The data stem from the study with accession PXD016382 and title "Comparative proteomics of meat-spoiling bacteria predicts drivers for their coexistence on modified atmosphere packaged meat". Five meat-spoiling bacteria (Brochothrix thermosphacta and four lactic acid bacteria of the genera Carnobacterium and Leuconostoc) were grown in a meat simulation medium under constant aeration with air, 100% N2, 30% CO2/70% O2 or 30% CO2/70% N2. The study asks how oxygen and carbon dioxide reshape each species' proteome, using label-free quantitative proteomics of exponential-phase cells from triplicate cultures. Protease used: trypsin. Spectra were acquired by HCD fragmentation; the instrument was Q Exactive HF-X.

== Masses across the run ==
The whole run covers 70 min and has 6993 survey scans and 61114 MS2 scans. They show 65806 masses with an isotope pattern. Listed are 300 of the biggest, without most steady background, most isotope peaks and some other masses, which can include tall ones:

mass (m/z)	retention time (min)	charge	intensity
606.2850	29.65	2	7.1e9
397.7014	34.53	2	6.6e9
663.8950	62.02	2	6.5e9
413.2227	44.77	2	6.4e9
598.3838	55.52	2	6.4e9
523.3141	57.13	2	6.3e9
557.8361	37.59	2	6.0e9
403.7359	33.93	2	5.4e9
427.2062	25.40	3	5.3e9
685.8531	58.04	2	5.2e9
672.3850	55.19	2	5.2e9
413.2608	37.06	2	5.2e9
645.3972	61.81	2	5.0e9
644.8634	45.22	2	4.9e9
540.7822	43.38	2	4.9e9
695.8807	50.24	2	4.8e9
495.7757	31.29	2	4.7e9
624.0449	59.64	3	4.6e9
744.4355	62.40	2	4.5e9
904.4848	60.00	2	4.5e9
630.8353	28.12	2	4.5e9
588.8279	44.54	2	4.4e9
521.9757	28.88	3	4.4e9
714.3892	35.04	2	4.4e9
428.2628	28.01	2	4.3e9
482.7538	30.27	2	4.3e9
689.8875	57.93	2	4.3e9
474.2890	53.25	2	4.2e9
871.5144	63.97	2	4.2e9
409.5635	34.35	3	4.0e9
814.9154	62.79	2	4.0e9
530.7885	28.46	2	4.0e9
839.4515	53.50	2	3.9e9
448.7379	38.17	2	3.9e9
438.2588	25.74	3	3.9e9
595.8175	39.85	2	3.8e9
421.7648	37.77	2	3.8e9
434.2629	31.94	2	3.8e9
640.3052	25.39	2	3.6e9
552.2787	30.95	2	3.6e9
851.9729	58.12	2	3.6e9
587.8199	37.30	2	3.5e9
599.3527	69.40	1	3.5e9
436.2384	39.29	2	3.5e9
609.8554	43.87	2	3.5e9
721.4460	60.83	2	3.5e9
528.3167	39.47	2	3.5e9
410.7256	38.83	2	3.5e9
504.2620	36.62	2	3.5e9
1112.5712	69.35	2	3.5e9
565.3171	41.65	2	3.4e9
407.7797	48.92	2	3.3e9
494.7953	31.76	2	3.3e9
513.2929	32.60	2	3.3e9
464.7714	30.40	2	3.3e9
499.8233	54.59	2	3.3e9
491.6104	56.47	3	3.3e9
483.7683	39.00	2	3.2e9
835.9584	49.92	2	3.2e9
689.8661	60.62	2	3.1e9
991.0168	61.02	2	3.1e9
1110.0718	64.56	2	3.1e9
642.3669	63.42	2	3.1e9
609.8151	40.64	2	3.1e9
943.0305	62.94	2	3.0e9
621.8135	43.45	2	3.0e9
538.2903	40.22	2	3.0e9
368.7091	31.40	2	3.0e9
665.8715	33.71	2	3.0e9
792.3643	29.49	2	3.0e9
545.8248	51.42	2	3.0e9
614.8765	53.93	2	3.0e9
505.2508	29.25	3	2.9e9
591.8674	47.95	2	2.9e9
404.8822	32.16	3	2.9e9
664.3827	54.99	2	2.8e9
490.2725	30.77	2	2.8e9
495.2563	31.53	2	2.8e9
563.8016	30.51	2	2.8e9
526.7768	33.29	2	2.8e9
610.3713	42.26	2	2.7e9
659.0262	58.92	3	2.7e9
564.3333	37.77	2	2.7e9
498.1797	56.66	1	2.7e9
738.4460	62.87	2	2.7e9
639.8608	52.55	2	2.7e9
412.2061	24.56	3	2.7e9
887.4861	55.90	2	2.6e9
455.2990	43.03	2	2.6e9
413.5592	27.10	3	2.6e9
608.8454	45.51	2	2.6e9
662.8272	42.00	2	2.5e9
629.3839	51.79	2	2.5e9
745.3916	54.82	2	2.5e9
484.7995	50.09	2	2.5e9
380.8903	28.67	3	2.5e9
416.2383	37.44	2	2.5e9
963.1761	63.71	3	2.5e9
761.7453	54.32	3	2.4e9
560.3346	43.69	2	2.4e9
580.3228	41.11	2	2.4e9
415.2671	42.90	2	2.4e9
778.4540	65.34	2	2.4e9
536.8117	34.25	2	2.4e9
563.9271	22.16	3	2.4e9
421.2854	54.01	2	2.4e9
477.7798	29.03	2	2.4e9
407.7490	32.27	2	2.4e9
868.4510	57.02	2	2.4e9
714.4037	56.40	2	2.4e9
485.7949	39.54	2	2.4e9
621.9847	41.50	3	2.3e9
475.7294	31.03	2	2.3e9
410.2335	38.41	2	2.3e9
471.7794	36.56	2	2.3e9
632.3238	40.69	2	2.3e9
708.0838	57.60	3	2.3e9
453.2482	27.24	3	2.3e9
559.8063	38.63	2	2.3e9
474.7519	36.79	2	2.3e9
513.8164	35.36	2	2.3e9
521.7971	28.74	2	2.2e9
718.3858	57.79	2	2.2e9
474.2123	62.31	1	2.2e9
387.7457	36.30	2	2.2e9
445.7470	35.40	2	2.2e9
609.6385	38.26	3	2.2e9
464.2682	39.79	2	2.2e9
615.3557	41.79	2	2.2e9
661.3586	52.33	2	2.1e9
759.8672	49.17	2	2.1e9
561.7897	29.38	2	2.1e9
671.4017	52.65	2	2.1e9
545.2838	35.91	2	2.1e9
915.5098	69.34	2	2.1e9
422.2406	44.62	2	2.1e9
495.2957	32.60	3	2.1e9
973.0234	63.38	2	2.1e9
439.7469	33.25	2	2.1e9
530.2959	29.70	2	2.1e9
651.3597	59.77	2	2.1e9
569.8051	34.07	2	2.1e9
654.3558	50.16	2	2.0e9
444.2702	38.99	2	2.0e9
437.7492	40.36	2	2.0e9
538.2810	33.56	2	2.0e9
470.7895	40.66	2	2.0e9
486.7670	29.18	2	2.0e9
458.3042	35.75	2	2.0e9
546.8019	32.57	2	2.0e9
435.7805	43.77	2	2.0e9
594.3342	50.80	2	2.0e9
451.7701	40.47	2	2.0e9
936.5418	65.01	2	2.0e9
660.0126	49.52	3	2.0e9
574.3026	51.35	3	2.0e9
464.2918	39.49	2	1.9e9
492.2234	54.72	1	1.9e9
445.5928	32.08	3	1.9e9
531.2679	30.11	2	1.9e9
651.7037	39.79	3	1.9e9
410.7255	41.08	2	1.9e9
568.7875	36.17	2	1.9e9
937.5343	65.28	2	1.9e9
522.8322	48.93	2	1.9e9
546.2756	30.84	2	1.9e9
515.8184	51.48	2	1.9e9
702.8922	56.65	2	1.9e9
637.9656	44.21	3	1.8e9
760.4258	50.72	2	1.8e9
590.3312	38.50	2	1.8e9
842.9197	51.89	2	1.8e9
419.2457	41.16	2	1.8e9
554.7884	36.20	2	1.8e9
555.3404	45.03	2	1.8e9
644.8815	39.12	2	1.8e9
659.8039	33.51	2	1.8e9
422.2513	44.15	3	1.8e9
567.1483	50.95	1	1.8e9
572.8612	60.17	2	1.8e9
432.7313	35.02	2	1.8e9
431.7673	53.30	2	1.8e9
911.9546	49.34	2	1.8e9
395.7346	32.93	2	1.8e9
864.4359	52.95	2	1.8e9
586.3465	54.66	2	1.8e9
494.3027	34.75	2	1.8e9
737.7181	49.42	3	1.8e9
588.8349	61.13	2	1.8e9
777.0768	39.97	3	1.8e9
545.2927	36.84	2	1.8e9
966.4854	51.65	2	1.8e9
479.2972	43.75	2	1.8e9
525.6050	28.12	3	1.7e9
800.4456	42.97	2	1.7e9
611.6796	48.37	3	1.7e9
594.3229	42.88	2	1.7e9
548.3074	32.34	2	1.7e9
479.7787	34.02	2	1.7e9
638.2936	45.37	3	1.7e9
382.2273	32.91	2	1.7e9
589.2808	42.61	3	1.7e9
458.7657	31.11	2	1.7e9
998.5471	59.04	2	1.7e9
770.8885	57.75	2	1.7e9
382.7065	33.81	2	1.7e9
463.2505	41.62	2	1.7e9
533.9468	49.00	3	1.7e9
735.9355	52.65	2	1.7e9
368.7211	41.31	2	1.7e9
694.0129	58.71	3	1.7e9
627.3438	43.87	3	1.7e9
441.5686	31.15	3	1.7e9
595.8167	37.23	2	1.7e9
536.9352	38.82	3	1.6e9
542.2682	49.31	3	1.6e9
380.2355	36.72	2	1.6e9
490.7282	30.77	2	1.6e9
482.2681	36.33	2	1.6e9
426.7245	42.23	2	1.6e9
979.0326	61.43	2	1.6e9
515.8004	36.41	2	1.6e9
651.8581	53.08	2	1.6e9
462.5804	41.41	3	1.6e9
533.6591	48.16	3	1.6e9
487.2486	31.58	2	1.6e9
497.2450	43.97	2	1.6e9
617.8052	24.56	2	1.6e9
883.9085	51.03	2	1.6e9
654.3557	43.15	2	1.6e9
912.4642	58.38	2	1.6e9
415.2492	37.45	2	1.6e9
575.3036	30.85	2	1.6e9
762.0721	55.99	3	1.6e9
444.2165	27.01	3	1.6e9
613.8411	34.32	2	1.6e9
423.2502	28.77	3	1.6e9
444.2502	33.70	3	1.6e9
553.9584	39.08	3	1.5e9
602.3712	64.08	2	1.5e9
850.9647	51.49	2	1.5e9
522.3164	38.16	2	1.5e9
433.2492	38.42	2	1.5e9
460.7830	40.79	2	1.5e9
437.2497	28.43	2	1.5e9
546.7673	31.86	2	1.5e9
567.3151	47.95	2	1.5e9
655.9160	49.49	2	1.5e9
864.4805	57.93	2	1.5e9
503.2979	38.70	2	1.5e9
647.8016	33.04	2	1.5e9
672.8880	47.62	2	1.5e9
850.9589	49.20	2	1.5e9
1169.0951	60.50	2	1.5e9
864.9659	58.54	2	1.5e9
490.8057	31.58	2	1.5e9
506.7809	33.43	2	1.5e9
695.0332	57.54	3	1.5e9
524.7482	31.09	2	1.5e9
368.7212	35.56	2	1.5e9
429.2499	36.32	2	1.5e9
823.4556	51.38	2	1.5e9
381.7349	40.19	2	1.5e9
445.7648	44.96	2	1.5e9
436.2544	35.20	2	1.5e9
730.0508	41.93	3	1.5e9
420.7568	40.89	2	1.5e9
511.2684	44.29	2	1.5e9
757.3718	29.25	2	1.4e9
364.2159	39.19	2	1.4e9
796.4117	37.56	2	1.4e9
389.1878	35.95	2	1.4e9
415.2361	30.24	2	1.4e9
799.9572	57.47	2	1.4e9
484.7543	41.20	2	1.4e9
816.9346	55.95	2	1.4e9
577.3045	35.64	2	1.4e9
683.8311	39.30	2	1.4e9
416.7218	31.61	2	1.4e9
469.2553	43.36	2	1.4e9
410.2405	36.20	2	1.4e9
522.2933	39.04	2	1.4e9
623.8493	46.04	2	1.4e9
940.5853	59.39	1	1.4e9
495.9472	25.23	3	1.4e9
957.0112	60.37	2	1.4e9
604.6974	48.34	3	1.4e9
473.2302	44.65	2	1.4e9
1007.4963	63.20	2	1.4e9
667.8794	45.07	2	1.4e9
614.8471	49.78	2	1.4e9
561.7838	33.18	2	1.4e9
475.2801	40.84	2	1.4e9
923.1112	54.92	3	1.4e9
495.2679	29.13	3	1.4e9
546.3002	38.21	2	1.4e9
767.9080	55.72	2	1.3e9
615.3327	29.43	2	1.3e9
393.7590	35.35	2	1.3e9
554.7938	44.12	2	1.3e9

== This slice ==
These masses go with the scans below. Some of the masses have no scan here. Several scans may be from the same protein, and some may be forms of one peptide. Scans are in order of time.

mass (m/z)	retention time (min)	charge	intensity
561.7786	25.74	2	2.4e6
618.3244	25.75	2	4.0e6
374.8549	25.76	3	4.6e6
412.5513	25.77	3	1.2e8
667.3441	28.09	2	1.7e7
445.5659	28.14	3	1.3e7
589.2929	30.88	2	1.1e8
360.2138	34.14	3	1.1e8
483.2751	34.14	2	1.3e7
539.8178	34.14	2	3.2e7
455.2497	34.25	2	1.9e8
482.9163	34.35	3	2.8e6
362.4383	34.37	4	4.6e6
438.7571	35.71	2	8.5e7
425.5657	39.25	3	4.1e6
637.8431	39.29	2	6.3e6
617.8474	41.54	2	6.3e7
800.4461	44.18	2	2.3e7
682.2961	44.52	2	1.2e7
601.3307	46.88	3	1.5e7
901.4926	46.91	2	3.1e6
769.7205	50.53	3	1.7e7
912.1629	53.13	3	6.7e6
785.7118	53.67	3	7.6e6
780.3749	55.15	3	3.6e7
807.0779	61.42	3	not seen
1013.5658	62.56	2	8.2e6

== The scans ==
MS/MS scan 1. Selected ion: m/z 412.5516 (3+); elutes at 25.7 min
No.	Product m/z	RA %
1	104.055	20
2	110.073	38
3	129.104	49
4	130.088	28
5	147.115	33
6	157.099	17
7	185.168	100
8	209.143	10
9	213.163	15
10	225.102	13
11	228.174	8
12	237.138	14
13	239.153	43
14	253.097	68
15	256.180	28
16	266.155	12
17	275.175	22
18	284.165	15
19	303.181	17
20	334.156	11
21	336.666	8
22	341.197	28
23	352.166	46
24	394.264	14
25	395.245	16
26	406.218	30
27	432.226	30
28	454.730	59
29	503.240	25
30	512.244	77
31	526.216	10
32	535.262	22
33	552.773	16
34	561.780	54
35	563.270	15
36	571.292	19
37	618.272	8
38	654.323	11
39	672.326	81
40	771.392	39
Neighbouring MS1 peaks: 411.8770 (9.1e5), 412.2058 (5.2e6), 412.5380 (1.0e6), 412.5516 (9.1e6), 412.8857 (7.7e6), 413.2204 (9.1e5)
Peptide: LVDHVHEMGAK - 99%
Assignments:
185.17: a2
672.33: y6
512.24: y9++
253.10: internal-DH
454.73: y8++
561.78: y10++
129.10: y1-H2O
352.17: internal-VDH
771.39: y7
110.07: H immonium
147.12: y1
406.22: y4
130.09: y1-NH3
503.24: y9-H2O++
535.26: y5
275.18: y3
104.06: M immonium
552.77: y10-H2O++
213.16: b2
237.14: internal-HV
225.10: internal-DH-CO
209.14: internal-HV-CO
336.67: y6++

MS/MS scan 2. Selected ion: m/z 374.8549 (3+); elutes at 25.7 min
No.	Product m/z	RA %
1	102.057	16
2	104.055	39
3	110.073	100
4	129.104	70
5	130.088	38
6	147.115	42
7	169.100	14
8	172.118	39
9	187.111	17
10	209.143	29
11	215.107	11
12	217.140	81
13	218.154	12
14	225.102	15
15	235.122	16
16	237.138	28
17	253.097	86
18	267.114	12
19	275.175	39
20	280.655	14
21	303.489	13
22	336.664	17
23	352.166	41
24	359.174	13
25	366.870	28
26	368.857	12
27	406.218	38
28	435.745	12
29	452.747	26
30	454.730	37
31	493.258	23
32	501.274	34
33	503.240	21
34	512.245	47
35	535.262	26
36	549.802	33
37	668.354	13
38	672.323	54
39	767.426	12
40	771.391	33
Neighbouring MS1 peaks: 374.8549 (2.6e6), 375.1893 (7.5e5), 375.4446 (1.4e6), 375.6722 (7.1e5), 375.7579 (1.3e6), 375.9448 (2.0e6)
Against scan 1, this peptide measures about 113.09 Da lighter. The two peak together, so the shorter may have broken off the longer in the ion source. Shared peaks include scan 1's y3, y4, y5, y6, y6++, y7, y8++ and y9++.
Peptide: VDHVHEMGAK - 99%
Assignments:
110.07: H immonium
253.10: internal-DH
129.10: y1-H2O
672.32: y6
512.25: y9++
147.12: y1
352.17: b3
104.06: M immonium
275.18: y3
130.09: y1-NH3
406.22: y4
454.73: y8++
771.39: y7
209.14: internal-HV-CO
237.14: internal-HV
535.26: y5
503.24: y9-H2O++
187.11: a2
336.66: y6++
102.06: E immonium
225.10: internal-DH-CO
359.17: b6++
303.49: y8+++
267.11: internal-HE
218.15: y2
215.11: b2

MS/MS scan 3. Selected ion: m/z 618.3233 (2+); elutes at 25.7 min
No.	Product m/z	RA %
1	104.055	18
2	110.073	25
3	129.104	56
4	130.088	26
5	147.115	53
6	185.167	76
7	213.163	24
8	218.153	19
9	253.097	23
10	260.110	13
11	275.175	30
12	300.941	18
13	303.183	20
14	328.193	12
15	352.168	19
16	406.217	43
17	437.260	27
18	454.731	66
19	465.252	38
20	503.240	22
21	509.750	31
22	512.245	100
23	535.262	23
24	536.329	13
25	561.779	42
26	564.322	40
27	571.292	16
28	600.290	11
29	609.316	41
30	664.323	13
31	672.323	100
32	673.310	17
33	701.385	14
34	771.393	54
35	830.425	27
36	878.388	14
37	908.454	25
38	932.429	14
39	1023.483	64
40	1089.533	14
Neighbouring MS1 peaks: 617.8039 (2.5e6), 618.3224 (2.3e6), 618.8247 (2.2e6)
The same neutral mass as scan 1, in a different charge state and at about the same time. The peaks in common include that scan's y3, y4, y5, y6, y7, y8++, y9++ and y10++.
Peptide: LVDHVHEMGAK - 99%
Assignments:
672.32: y6
512.25: y9++
185.17: a2
454.73: y8++
1023.48: y9
129.10: y1-H2O
771.39: y7
147.12: y1
406.22: y4
561.78: y10++
609.32: precursor-H2O++
564.32: b5
465.25: b4
509.75: b9++
275.18: y3
437.26: a4
830.43: b7
130.09: y1-NH3
908.45: y8
110.07: H immonium
213.16: b2
535.26: y5
253.10: internal-DH
503.24: y9-H2O++
352.17: internal-VDH
218.15: y2
104.06: M immonium
701.39: b6
1089.53: b10
260.11: internal-MGA
536.33: a5
328.19: b3

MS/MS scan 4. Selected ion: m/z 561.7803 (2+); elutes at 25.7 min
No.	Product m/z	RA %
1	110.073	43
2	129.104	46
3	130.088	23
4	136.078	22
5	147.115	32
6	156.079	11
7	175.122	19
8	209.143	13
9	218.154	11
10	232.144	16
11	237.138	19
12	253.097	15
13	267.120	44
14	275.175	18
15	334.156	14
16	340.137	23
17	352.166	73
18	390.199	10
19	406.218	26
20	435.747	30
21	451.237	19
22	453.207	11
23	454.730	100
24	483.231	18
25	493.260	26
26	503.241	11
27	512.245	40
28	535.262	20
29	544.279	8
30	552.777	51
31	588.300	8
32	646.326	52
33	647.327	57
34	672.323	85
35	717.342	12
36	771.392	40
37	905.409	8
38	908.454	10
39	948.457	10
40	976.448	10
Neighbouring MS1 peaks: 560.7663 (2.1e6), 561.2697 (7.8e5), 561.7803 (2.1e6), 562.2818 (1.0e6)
The same neutral mass as scan 2, at another charge and at about the same time. Recurring here: scan 2's y2, y3, y4, y5, y6, y7, y8++ and y9++.
Peptide: VDHVHEMGAK - 99%
Assignments:
454.73: y8++
672.32: y6
352.17: b3
552.78: precursor-H2O++
129.10: y1-H2O
110.07: H immonium
771.39: y7
512.25: y9++
147.12: y1
406.22: y4
130.09: y1-NH3
535.26: y5
237.14: internal-HV
451.24: b4
275.18: y3
253.10: internal-DH
334.16: b3-H2O
209.14: internal-HV-CO
717.34: b6
503.24: y9-H2O++
453.21: b8++
218.15: y2
976.45: b9
908.45: y8
905.41: b8
588.30: b5

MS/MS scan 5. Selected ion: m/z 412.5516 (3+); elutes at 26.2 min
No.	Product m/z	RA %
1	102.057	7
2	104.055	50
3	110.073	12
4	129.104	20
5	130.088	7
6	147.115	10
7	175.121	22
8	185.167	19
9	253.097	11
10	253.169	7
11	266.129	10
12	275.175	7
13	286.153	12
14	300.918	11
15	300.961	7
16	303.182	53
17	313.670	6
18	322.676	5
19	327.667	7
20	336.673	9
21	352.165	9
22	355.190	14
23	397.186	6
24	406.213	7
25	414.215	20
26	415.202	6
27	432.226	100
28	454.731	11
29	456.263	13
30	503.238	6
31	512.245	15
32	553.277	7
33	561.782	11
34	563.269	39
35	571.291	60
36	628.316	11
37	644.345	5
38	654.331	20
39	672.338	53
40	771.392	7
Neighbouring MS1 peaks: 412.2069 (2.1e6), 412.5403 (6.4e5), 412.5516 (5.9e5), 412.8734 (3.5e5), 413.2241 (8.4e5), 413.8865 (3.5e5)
Same precursor as scan 1. The peaks in common include scan 1's y1, y3, y4, y7, y8++, y9++ and y10++.
Peptide: LVDHVHEMGAK - 99%
Assignments:
104.06: M immonium
129.10: y1-H2O
185.17: a2
512.25: y9++
110.07: H immonium
561.78: y10++
454.73: y8++
147.12: y1
352.17: internal-VDH
275.18: y3
130.09: y1-NH3
102.06: E immonium
771.39: y7
406.21: y4
503.24: y9-H2O++
Probably co-isolated: LRGEDTMEQR/3 at m/z 412.21, with y1 175.12, y2 303.18, y3 432.23, b4 456.26, y4 563.27, b5 571.29, b6 672.34

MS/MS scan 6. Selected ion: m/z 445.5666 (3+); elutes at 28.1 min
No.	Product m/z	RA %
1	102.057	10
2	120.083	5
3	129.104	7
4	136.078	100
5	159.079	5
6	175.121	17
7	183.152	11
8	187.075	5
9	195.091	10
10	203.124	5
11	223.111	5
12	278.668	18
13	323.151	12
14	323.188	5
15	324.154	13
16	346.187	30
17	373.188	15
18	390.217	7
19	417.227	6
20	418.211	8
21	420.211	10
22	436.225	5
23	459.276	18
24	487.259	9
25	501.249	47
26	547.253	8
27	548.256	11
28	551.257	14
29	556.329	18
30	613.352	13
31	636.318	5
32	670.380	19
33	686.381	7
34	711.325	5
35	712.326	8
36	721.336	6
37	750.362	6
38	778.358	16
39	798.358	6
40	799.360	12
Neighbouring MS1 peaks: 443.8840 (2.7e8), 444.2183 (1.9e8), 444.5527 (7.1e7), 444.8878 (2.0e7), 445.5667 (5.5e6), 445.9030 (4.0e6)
Peptide: RTDQYGGPIGNR with an M+1 precursor - 99%
Assignments:
136.08: Y immonium
501.25: b4
346.19: y3
278.67: y5++
459.28: y4
556.33: y5
175.12: y1
778.36: b7
373.19: b3
613.35: y6
750.36: a7
417.23: y8++
721.34: b6

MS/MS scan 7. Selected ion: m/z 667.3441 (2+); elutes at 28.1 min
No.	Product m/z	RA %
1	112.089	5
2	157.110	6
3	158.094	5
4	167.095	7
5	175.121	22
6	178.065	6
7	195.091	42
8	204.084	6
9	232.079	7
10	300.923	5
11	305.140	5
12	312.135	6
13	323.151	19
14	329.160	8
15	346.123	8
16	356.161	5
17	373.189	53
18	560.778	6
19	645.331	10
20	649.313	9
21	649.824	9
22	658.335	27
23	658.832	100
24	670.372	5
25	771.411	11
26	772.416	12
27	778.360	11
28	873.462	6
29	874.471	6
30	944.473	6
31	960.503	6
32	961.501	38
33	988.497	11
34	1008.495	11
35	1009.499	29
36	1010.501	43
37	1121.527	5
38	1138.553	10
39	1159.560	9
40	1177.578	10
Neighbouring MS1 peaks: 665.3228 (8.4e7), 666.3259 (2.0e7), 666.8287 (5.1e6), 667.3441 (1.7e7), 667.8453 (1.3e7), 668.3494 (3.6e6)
Peptide: RTDQYGGPIGNR - 99%
Assignments:
658.83: precursor-NH3++
373.19: b3
961.50: y9
658.34: precursor-H2O++
175.12: y1
988.50: b9
778.36: b7
1177.58: y11
1159.56: b11
329.16: y3-NH3
157.11: y1-H2O
960.50: a9
944.47: y9-NH3
158.09: y1-NH3
670.37: y7
112.09: R-NH3 immonium
356.16: b3-NH3

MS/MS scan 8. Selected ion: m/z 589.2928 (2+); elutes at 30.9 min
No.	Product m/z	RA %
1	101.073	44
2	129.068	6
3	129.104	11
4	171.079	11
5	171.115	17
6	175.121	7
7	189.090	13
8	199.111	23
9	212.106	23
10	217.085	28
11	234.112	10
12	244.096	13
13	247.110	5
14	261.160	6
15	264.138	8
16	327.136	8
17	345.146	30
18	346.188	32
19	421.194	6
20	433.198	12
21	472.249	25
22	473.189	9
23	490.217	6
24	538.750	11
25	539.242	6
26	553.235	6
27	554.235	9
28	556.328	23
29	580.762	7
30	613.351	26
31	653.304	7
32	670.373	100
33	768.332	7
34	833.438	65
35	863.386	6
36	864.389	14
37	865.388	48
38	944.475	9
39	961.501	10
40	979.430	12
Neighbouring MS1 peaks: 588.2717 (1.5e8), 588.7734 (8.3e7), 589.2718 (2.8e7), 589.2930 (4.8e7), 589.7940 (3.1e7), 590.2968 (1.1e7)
Relative to scan 7, this peptide measures about 156.10 Da lighter. Recurring here: that scan's y1, y7 and y9. Shifted by that mass: that scan's b3 to 217.09 (b2 here).
Peptide: TDQYGGPIGNR - 99%
Assignments:
670.37: y7
833.44: y8
101.07: Q immonium
346.19: y3
345.15: b3
217.09: b2
613.35: y6
556.33: y5
212.11: internal-GGP
171.12: internal-IG
189.09: a2
244.10: internal-DQ
961.50: y9
944.48: y9-NH3
327.14: b3-H2O
175.12: y1

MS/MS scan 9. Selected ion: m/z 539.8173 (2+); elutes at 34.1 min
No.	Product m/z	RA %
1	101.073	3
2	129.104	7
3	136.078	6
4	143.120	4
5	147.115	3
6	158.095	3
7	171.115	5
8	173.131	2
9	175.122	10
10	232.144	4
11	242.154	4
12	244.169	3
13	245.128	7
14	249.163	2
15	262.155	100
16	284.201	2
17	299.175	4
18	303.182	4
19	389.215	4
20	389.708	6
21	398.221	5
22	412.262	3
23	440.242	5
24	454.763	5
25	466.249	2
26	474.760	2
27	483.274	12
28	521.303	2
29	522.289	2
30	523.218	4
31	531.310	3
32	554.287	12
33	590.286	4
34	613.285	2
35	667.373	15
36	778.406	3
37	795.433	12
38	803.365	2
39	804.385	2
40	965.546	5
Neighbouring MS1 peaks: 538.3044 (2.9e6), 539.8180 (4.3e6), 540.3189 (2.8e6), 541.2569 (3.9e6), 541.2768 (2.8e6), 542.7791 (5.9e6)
Peptide: IGIQLNHAGR - 99%
Assignments:
667.37: y6
795.43: y7
554.29: y5
483.27: y9++
175.12: y1
389.71: y7-NH3++
440.24: y4
171.12: b2
454.76: y8++
965.55: y9
398.22: y7++
303.18: y3
299.18: internal-GIQ
232.14: y2
242.15: internal-IQ
143.12: a2
101.07: Q immonium
412.26: b4
778.41: y7-NH3
158.10: y1-NH3
284.20: b3
474.76: y9-NH3++

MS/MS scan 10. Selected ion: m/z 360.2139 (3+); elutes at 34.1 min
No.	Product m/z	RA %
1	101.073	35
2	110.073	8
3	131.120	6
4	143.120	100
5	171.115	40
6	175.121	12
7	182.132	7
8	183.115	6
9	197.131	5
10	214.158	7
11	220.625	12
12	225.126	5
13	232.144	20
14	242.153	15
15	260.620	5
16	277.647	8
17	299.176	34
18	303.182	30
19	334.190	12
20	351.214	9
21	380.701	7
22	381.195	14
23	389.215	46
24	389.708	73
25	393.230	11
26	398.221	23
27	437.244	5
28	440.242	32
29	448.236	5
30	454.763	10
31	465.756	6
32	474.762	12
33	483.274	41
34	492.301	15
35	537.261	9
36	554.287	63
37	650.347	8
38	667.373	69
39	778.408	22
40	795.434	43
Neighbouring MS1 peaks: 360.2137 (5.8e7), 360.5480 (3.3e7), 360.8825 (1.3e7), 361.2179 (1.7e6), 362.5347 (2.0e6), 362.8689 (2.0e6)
Same neutral mass as scan 9, at another charge and at about the same time. The peaks in common include that scan's y3, y4, y5, y6, y7, y7++, y8++ and y9++.
Peptide: IGIQLNHAGR - 99%
Assignments:
143.12: a2
389.71: y7-NH3++
667.37: y6
554.29: y5
795.43: y7
483.27: y9++
171.12: b2
101.07: Q immonium
299.18: internal-GIQ
440.24: y4
303.18: y3
398.22: y7++
778.41: y7-NH3
232.14: y2
242.15: internal-IQ
474.76: y9-NH3++
334.19: y6++
175.12: y1
220.63: y4++
454.76: y8++
537.26: y5-NH3
110.07: H immonium
650.35: y6-NH3
277.65: y5++
214.16: internal-IQ-CO

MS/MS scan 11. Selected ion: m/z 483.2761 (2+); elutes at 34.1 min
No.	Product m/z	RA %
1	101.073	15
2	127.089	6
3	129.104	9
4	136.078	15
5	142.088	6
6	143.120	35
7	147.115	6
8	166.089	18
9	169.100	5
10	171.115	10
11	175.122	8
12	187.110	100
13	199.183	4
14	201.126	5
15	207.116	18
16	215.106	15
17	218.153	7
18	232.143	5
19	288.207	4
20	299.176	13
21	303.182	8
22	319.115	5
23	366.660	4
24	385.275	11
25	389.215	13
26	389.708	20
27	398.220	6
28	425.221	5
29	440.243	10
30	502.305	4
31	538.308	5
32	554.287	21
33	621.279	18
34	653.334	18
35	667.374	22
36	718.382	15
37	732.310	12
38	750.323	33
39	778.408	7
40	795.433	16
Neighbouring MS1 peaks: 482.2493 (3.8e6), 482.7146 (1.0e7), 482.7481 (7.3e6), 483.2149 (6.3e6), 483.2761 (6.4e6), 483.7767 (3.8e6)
Relative to scan 10, this peptide measures about 113.08 Da lighter. The two peak together, so the shorter may have broken off the longer in the ion source. Shared peaks include scan 10's y1, y2, y3, y4, y5, y6, y7 and y7++.
Peptide: GIQLNHAGR - 99%
Assignments:
143.12: a2
667.37: y6
554.29: y5
389.71: y7-NH3++
795.43: y7
101.07: Q immonium
299.18: b3
171.12: b2
440.24: y4
175.12: y1
303.18: y3
778.41: y7-NH3
398.22: y7++
232.14: y2

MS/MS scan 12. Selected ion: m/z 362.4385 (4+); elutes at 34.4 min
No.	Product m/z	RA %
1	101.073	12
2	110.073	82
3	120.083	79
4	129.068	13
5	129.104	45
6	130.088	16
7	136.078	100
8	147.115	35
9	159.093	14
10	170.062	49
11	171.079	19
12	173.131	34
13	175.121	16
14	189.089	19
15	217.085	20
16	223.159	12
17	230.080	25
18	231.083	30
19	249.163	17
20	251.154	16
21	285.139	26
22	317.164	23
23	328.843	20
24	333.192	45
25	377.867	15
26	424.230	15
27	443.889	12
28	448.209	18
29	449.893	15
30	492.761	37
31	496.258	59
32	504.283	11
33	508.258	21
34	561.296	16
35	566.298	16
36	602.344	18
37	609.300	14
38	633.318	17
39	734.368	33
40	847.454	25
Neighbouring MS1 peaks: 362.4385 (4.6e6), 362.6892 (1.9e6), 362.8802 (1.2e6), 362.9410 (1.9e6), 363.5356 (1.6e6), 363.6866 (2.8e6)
Peptide: VTDFHLTHYGTR - 99%
Assignments:
136.08: Y immonium
110.07: H immonium
120.08: F immonium
496.26: y4
333.19: y3
492.76: y8++
173.13: a2
734.37: y6
285.14: internal-FH
847.45: y7
317.16: y5++
217.09: internal-TD
328.84: y8+++
189.09: internal-TD-CO
633.32: y5
251.15: internal-HL
175.12: y1
566.30: y9++
449.89: y11+++
424.23: y7++
377.87: y9+++
223.16: internal-HL-CO

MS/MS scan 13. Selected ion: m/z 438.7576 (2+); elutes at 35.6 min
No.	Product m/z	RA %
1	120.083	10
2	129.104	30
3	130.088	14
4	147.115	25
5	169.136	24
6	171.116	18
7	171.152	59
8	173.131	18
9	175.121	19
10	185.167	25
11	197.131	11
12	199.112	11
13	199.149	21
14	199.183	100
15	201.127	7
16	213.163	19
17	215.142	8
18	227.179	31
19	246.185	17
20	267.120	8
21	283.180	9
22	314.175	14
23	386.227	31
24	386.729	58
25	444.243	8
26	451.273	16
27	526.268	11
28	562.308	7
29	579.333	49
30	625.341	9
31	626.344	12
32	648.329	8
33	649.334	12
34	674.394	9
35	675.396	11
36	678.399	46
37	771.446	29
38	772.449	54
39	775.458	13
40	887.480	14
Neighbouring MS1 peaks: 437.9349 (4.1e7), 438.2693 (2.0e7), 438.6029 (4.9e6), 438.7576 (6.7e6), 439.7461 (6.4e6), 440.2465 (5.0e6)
Peptide: TPVQYLR - 99%
Assignments:
579.33: y4
678.40: y5
175.12: y1
171.12: a2
451.27: y3
775.46: y6
199.11: b2
562.31: y4-NH3

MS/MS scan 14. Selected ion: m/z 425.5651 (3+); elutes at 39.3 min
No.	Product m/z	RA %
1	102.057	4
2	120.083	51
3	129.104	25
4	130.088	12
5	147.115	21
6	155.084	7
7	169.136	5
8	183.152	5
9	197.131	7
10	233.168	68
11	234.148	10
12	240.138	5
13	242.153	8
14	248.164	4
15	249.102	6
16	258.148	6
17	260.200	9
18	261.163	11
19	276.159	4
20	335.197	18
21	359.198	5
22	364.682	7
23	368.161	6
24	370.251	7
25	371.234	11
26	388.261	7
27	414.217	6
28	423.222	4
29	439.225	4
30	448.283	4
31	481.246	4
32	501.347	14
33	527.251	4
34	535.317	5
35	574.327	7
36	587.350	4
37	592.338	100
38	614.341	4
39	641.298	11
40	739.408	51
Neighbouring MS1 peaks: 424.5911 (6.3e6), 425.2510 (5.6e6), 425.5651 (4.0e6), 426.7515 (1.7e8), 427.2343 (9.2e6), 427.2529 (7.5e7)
Peptide: TEHILLEYEK - 90%
Assignments:
129.10: y1-H2O
147.12: y1
130.09: y1-NH3
258.15: y2-H2O
368.16: b3
102.06: E immonium
481.25: b4
276.16: y2
439.23: y3

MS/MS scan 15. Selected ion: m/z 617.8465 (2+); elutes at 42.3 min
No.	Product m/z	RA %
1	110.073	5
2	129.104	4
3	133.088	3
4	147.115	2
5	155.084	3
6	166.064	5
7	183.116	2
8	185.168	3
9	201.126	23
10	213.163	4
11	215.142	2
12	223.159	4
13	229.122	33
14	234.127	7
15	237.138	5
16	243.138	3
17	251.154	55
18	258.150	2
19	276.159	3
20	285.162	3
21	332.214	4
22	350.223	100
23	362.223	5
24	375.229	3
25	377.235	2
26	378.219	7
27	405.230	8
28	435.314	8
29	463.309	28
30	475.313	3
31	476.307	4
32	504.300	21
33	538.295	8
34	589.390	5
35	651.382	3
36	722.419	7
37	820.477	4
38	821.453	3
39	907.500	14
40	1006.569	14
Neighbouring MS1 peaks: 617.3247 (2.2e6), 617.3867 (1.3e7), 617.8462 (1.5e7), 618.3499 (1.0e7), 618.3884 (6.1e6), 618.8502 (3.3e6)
Peptide: VEVGQAIYVEK - 99%
Assignments:
229.12: b2
201.13: a2
1006.57: y9
907.50: y8
538.30: y4
722.42: y6
129.10: y1-H2O
375.23: y3
651.38: y5
276.16: y2
285.16: internal-VGQ
147.12: y1
258.15: y2-H2O

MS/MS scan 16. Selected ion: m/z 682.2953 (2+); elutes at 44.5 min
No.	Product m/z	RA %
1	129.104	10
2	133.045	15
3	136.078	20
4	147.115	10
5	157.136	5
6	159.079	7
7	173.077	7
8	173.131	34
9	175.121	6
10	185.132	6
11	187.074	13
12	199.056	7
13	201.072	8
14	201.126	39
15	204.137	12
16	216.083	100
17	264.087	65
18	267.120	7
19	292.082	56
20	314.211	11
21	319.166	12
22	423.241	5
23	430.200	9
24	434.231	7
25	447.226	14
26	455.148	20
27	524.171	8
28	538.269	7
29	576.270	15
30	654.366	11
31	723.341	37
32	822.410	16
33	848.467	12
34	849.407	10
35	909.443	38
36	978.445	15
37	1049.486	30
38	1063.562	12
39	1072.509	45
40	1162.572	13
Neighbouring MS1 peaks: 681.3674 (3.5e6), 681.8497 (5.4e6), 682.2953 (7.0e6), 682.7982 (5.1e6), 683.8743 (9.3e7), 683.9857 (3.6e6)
Peptide: C(+57.02)MYSVFEQDGK - 99%
Assignments:
264.09: a2
292.08: b2
1072.51: y9
909.44: y8
723.34: y6
455.15: b3
136.08: Y immonium
822.41: y7
133.05: a1
576.27: y5
447.23: y4
204.14: y2
319.17: y3
129.10: y1-H2O
147.12: y1
430.20: y4-NH3
524.17: b4-H2O

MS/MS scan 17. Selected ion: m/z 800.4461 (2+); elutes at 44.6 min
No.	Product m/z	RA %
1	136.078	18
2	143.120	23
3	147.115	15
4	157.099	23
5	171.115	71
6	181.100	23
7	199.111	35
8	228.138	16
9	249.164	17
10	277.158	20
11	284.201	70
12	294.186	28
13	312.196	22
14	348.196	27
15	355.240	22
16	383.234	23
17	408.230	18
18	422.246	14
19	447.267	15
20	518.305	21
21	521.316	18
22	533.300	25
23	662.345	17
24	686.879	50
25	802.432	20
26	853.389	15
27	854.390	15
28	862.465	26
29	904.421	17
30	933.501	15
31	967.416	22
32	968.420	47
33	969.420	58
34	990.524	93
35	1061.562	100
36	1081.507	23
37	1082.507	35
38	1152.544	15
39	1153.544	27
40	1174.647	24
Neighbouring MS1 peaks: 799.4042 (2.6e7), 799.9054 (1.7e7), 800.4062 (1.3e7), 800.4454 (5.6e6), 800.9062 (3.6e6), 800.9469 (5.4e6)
Peptide: VGAPTIAGATVEGTVEK - 99%
Assignments:
1061.56: y11
990.52: y10
686.88: y14++
294.19: internal-PTI-H2O
862.47: y8
533.30: y5
1174.65: y12
157.10: b2
383.23: internal-APTI
312.20: internal-PTI
521.32: b6-H2O
408.23: b5-H2O
662.35: y6
228.14: b3
933.50: y9
147.12: y1

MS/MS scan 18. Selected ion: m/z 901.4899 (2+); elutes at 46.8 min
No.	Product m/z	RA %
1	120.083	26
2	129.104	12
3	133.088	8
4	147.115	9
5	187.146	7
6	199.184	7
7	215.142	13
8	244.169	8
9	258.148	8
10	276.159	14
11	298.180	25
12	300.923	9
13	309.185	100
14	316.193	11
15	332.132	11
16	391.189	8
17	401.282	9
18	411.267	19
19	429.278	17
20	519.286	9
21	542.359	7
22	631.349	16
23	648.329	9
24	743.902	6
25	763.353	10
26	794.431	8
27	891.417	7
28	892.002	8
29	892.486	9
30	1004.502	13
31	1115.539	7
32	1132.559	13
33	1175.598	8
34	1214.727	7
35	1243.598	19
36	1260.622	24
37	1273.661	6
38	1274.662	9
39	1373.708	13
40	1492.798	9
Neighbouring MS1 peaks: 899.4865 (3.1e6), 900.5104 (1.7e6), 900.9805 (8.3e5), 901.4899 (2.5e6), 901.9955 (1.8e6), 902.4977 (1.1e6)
Peptide: LTTLIQQLQDEKDEK - 99%
Assignments:
298.18: b3-H2O
1260.62: y10
411.27: b4-H2O
1243.60: y10-NH3
429.28: b4
276.16: y2
1004.50: y8
1373.71: y11
215.14: b2
1132.56: y9
129.10: y1-H2O
316.19: b3
763.35: y6
892.49: precursor-H2O++
147.12: y1
648.33: y5
401.28: a4
519.29: y4
794.43: y13++
258.15: y2-H2O
391.19: y3
891.42: y7
1115.54: y9-NH3
187.15: a2
542.36: b5
743.90: y12++

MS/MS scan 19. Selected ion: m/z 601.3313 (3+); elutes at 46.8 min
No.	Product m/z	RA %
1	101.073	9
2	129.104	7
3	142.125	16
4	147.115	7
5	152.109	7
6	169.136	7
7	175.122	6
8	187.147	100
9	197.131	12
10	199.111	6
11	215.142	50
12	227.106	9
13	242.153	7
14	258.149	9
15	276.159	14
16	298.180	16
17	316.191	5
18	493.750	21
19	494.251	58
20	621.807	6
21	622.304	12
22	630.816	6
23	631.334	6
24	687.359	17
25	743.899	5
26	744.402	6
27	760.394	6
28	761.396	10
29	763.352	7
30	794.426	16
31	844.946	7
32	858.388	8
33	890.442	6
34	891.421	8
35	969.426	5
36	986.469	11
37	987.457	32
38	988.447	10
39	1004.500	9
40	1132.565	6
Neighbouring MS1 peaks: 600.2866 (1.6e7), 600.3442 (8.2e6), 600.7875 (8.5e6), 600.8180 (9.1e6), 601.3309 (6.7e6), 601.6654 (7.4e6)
The same neutral mass as scan 18, in a different charge state and at about the same time. Recurring here: scan 18's y1, y2, y6, y7, y8, y9, y12++ and y13++.
Peptide: LTTLIQQLQDEKDEK - 99%
Assignments:
187.15: a2
215.14: b2
493.75: y8-H2O++
687.36: y11++
298.18: b3-H2O
794.43: y13++
276.16: y2
622.30: y10-NH3++
197.13: b2-H2O
1004.50: y8
258.15: y2-H2O
101.07: Q immonium
891.42: y7
129.10: y1-H2O
242.15: internal-IQ
763.35: y6
147.12: y1
844.95: y14++
621.81: y10-H2O++
744.40: y12++ isotope
630.82: y10++
1132.57: y9
743.90: y12++
316.19: b3

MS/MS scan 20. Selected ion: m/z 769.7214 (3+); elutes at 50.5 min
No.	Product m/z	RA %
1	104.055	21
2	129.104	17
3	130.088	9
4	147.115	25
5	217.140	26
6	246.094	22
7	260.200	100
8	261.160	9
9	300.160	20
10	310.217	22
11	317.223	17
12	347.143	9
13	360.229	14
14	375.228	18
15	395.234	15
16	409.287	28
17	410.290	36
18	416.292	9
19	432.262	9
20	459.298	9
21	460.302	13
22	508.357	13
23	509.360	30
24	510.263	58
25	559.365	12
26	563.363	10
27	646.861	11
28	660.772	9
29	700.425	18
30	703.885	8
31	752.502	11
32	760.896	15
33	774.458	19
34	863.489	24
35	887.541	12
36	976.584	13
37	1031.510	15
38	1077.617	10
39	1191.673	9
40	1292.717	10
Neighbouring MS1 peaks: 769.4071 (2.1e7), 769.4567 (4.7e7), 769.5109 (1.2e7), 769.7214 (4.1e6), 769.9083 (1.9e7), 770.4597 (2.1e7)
Peptide: MIEEEREC(+57.02)QDVITQLSAVR with an M+1 precursor - 90%
Assignments:
217.14: a2
104.06: M immonium
774.46: y7
1031.51: y17++
887.54: y8
660.77: b10++
432.26: y4

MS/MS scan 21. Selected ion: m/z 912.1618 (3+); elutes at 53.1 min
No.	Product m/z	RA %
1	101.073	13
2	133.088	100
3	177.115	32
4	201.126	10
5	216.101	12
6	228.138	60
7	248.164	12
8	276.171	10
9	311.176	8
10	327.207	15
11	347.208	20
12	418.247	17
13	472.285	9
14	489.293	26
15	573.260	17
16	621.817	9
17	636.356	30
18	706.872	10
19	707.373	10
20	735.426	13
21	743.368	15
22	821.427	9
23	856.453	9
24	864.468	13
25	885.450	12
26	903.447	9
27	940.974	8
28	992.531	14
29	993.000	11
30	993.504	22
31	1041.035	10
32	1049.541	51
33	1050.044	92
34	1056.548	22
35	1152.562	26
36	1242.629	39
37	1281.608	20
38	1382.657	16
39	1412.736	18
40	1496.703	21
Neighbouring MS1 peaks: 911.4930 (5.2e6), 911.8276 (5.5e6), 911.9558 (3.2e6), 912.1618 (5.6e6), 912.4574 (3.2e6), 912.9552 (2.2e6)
Peptide: VLPNGRISQEDLGIWSDDHIAGLTK - 90%
Assignments:
1050.04: y19++ isotope
1049.54: y19++
1242.63: y11
1056.55: y10
993.50: y18++ isotope
1412.74: y13
101.07: Q immonium
885.45: y16++
248.16: y2
993.00: y18++
707.37: y13++ isotope
201.13: y4-NH3++
706.87: y13++
1041.04: y19-NH3++
621.82: y11++
472.29: y5-NH3

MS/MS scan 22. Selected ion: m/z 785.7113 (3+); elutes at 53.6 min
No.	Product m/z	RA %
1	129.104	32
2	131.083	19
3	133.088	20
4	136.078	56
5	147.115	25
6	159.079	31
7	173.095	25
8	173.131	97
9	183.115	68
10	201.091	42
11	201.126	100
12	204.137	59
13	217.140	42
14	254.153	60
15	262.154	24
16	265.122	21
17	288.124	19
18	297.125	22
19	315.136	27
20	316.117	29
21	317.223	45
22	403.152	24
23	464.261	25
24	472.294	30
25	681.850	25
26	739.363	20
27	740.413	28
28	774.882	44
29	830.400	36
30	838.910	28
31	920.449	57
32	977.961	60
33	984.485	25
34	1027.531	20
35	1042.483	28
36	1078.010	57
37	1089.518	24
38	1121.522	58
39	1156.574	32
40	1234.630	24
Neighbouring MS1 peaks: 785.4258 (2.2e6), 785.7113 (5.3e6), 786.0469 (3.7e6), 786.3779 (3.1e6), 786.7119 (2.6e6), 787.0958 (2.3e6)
Peptide: ISAEDYQADGAHLEDYLM(+15.99)IGK - 99%
Assignments:
201.13: b2
173.13: a2
183.12: b2-H2O
254.15: b3-H2O
977.96: y17++
204.14: y2
1121.52: y20++
1078.01: y19++
920.45: y16++
136.08: Y immonium
317.22: y3
774.88: y14++
201.09: internal-AE
830.40: y15-NH3++
129.10: y1-H2O
159.08: internal-SA
316.12: internal-AED
1042.48: y18++
838.91: y15++
740.41: y6
315.14: internal-QAD
147.12: y1
173.10: internal-AE-CO
984.49: y8
464.26: y4
681.85: y12++
403.15: internal-SAED
1089.52: y20-CH4SO++
1234.63: y10
739.36: y13++
131.08: internal-SA-CO
288.12: internal-SAE

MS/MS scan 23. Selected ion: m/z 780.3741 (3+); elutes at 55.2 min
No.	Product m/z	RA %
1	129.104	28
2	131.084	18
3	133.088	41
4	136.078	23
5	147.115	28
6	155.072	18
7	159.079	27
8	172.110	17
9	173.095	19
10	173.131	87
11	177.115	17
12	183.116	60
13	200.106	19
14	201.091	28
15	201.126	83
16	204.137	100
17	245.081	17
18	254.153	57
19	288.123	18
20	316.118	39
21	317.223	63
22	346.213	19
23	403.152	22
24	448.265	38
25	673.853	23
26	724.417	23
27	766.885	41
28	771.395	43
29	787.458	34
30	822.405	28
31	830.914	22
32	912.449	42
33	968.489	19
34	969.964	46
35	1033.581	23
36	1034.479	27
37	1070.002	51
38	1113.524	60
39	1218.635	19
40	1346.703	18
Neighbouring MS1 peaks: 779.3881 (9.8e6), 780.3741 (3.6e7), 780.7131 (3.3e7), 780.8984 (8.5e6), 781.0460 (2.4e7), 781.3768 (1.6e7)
Compared with scan 22, the neutral mass is about 16.01 Da lighter. The peaks in common include that scan's b2, y1, y2 and y3. Shifted by that mass, divided by the ion's charge: scan 22's y6 to 724.42, y8 to 968.49, y10 to 1218.64, y12++ to 673.85, y14++ to 766.89.
Peptide: ISAEDYQADGAHLEDYLMIGK - 90%
Assignments:
204.14: y2
173.13: a2
201.13: b2
317.22: y3
183.12: b2-H2O
1113.52: y20++
254.15: b3-H2O
1070.00: y19++
969.96: y17++
912.45: y16++
766.89: y14++
316.12: internal-AED
448.27: y4
147.12: y1
129.10: y1-H2O
201.09: internal-AE
159.08: internal-SA
1034.48: y18++
673.85: y12++
136.08: Y immonium
724.42: y6
403.15: internal-SAED
830.91: y15++
1218.64: y10
968.49: y8
173.10: internal-AE-CO
200.11: internal-QA
1346.70: y12
131.08: internal-SA-CO
288.12: internal-SAE
245.08: internal-ED
172.11: internal-QA-CO

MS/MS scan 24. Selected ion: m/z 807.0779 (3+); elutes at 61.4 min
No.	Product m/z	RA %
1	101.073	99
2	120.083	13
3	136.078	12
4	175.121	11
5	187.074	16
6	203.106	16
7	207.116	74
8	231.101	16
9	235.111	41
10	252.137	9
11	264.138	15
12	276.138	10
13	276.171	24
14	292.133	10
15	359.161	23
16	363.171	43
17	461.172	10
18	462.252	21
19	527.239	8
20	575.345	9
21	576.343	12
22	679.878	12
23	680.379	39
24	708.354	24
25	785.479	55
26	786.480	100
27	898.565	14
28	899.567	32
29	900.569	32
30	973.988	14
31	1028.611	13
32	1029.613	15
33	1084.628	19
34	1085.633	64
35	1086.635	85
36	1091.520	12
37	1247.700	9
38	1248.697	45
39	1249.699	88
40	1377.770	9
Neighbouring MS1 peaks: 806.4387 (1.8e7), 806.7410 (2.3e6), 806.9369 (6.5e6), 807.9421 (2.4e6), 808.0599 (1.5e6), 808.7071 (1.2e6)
Peptide: no confident match

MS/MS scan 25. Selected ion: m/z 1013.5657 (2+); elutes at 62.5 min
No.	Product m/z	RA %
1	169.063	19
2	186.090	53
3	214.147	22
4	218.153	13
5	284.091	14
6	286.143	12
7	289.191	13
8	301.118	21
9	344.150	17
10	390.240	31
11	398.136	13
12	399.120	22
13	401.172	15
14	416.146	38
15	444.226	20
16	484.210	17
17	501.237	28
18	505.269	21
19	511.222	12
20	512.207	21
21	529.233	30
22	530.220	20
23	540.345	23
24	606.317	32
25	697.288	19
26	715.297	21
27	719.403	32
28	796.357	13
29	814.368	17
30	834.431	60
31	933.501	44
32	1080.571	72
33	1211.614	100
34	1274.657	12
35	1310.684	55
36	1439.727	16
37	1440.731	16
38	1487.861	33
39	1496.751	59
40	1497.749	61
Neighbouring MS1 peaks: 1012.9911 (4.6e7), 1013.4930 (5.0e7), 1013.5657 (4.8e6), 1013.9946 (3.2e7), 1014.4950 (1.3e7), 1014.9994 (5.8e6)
Peptide: none found

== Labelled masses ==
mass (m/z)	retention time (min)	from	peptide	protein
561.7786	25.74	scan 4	VDHVHEMGAK	NADPH dehydrogenase NamA (A0A2R7ZYP5)
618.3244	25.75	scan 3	LVDHVHEMGAK	NADPH dehydrogenase NamA (A0A2R7ZYP5)
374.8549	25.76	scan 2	VDHVHEMGAK	NADPH dehydrogenase NamA (A0A2R7ZYP5)
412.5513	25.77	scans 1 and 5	LVDHVHEMGAK	NADPH dehydrogenase NamA (A0A2R7ZYP5)
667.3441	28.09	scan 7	RTDQYGGPIGNR	NADPH dehydrogenase NamA (A0A2R7ZYP5)
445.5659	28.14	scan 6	RTDQYGGPIGNR with an M+1 precursor	NADPH dehydrogenase NamA (A0A2R7ZYP5)
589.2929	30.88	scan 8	TDQYGGPIGNR	NADPH dehydrogenase NamA (A0A2R7ZYP5)
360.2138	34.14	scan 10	IGIQLNHAGR	NADPH dehydrogenase NamA (A0A2R7ZYP5)
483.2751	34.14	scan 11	GIQLNHAGR	NADPH dehydrogenase NamA (A0A2R7ZYP5)
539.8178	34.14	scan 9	IGIQLNHAGR	NADPH dehydrogenase NamA (A0A2R7ZYP5)
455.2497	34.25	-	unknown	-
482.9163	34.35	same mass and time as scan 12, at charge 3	VTDFHLTHYGTR	NADPH dehydrogenase NamA (A0A2R7ZYP5)
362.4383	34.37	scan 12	VTDFHLTHYGTR	NADPH dehydrogenase NamA (A0A2R7ZYP5)
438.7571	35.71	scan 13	TPVQYLR	NADPH dehydrogenase NamA (A0A2R7ZYP5)
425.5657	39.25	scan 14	TEHILLEYEK	UPF0122 protein CKN69_10765 (A0A2R8A0L6)
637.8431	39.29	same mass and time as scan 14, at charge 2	TEHILLEYEK	UPF0122 protein CKN69_10765 (A0A2R8A0L6)
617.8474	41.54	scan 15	VEVGQAIYVEK	rplU
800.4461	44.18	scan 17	VGAPTIAGATVEGTVEK	rplU
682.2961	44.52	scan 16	C(+57.02)MYSVFEQDGK	NADPH dehydrogenase NamA (A0A2R7ZYP5)
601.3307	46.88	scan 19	LTTLIQQLQDEKDEK	UPF0122 protein CKN69_10765 (A0A2R8A0L6)
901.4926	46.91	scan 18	LTTLIQQLQDEKDEK	UPF0122 protein CKN69_10765 (A0A2R8A0L6)
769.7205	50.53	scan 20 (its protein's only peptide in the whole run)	MIEEEREC(+57.02)QDVITQLSAVR with an M+1 precursor	Copper-sensitive operon repressor (A0A5F0MGP9) (rests on one peptide)
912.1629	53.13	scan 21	VLPNGRISQEDLGIWSDDHIAGLTK	NADPH dehydrogenase NamA (A0A2R7ZYP5)
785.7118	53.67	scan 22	ISAEDYQADGAHLEDYLM(+15.99)IGK	NADPH dehydrogenase NamA (A0A2R7ZYP5)
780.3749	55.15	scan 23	ISAEDYQADGAHLEDYLMIGK	NADPH dehydrogenase NamA (A0A2R7ZYP5)
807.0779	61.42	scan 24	unknown	-
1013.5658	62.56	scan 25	unknown	-

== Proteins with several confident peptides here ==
- Scans 1, 2, 3, 4, 5, 6, 7, 8, 9, 10, 11, 12, 13, 16, 21, 22 and 23: 11 peptides of NADPH dehydrogenase NamA (CKN69_00500, A0A2R7ZYP5). These scans cover residues 26-48, 63-108, 182-193, 216-236 and 333-339 of its 342 residues.
- Scans 14, 18 and 19: 2 peptides of UPF0122 protein CKN69_10765 (CKN69_10765, A0A2R8A0L6). These scans cover residues 59-68 and 100-114 of its 114 residues.
- Scans 15 and 17: 2 peptides of Large ribosomal subunit protein bL21 (rplU, A0A2R8A122). These scans cover residues 14-24 and 48-64 of its 102 residues.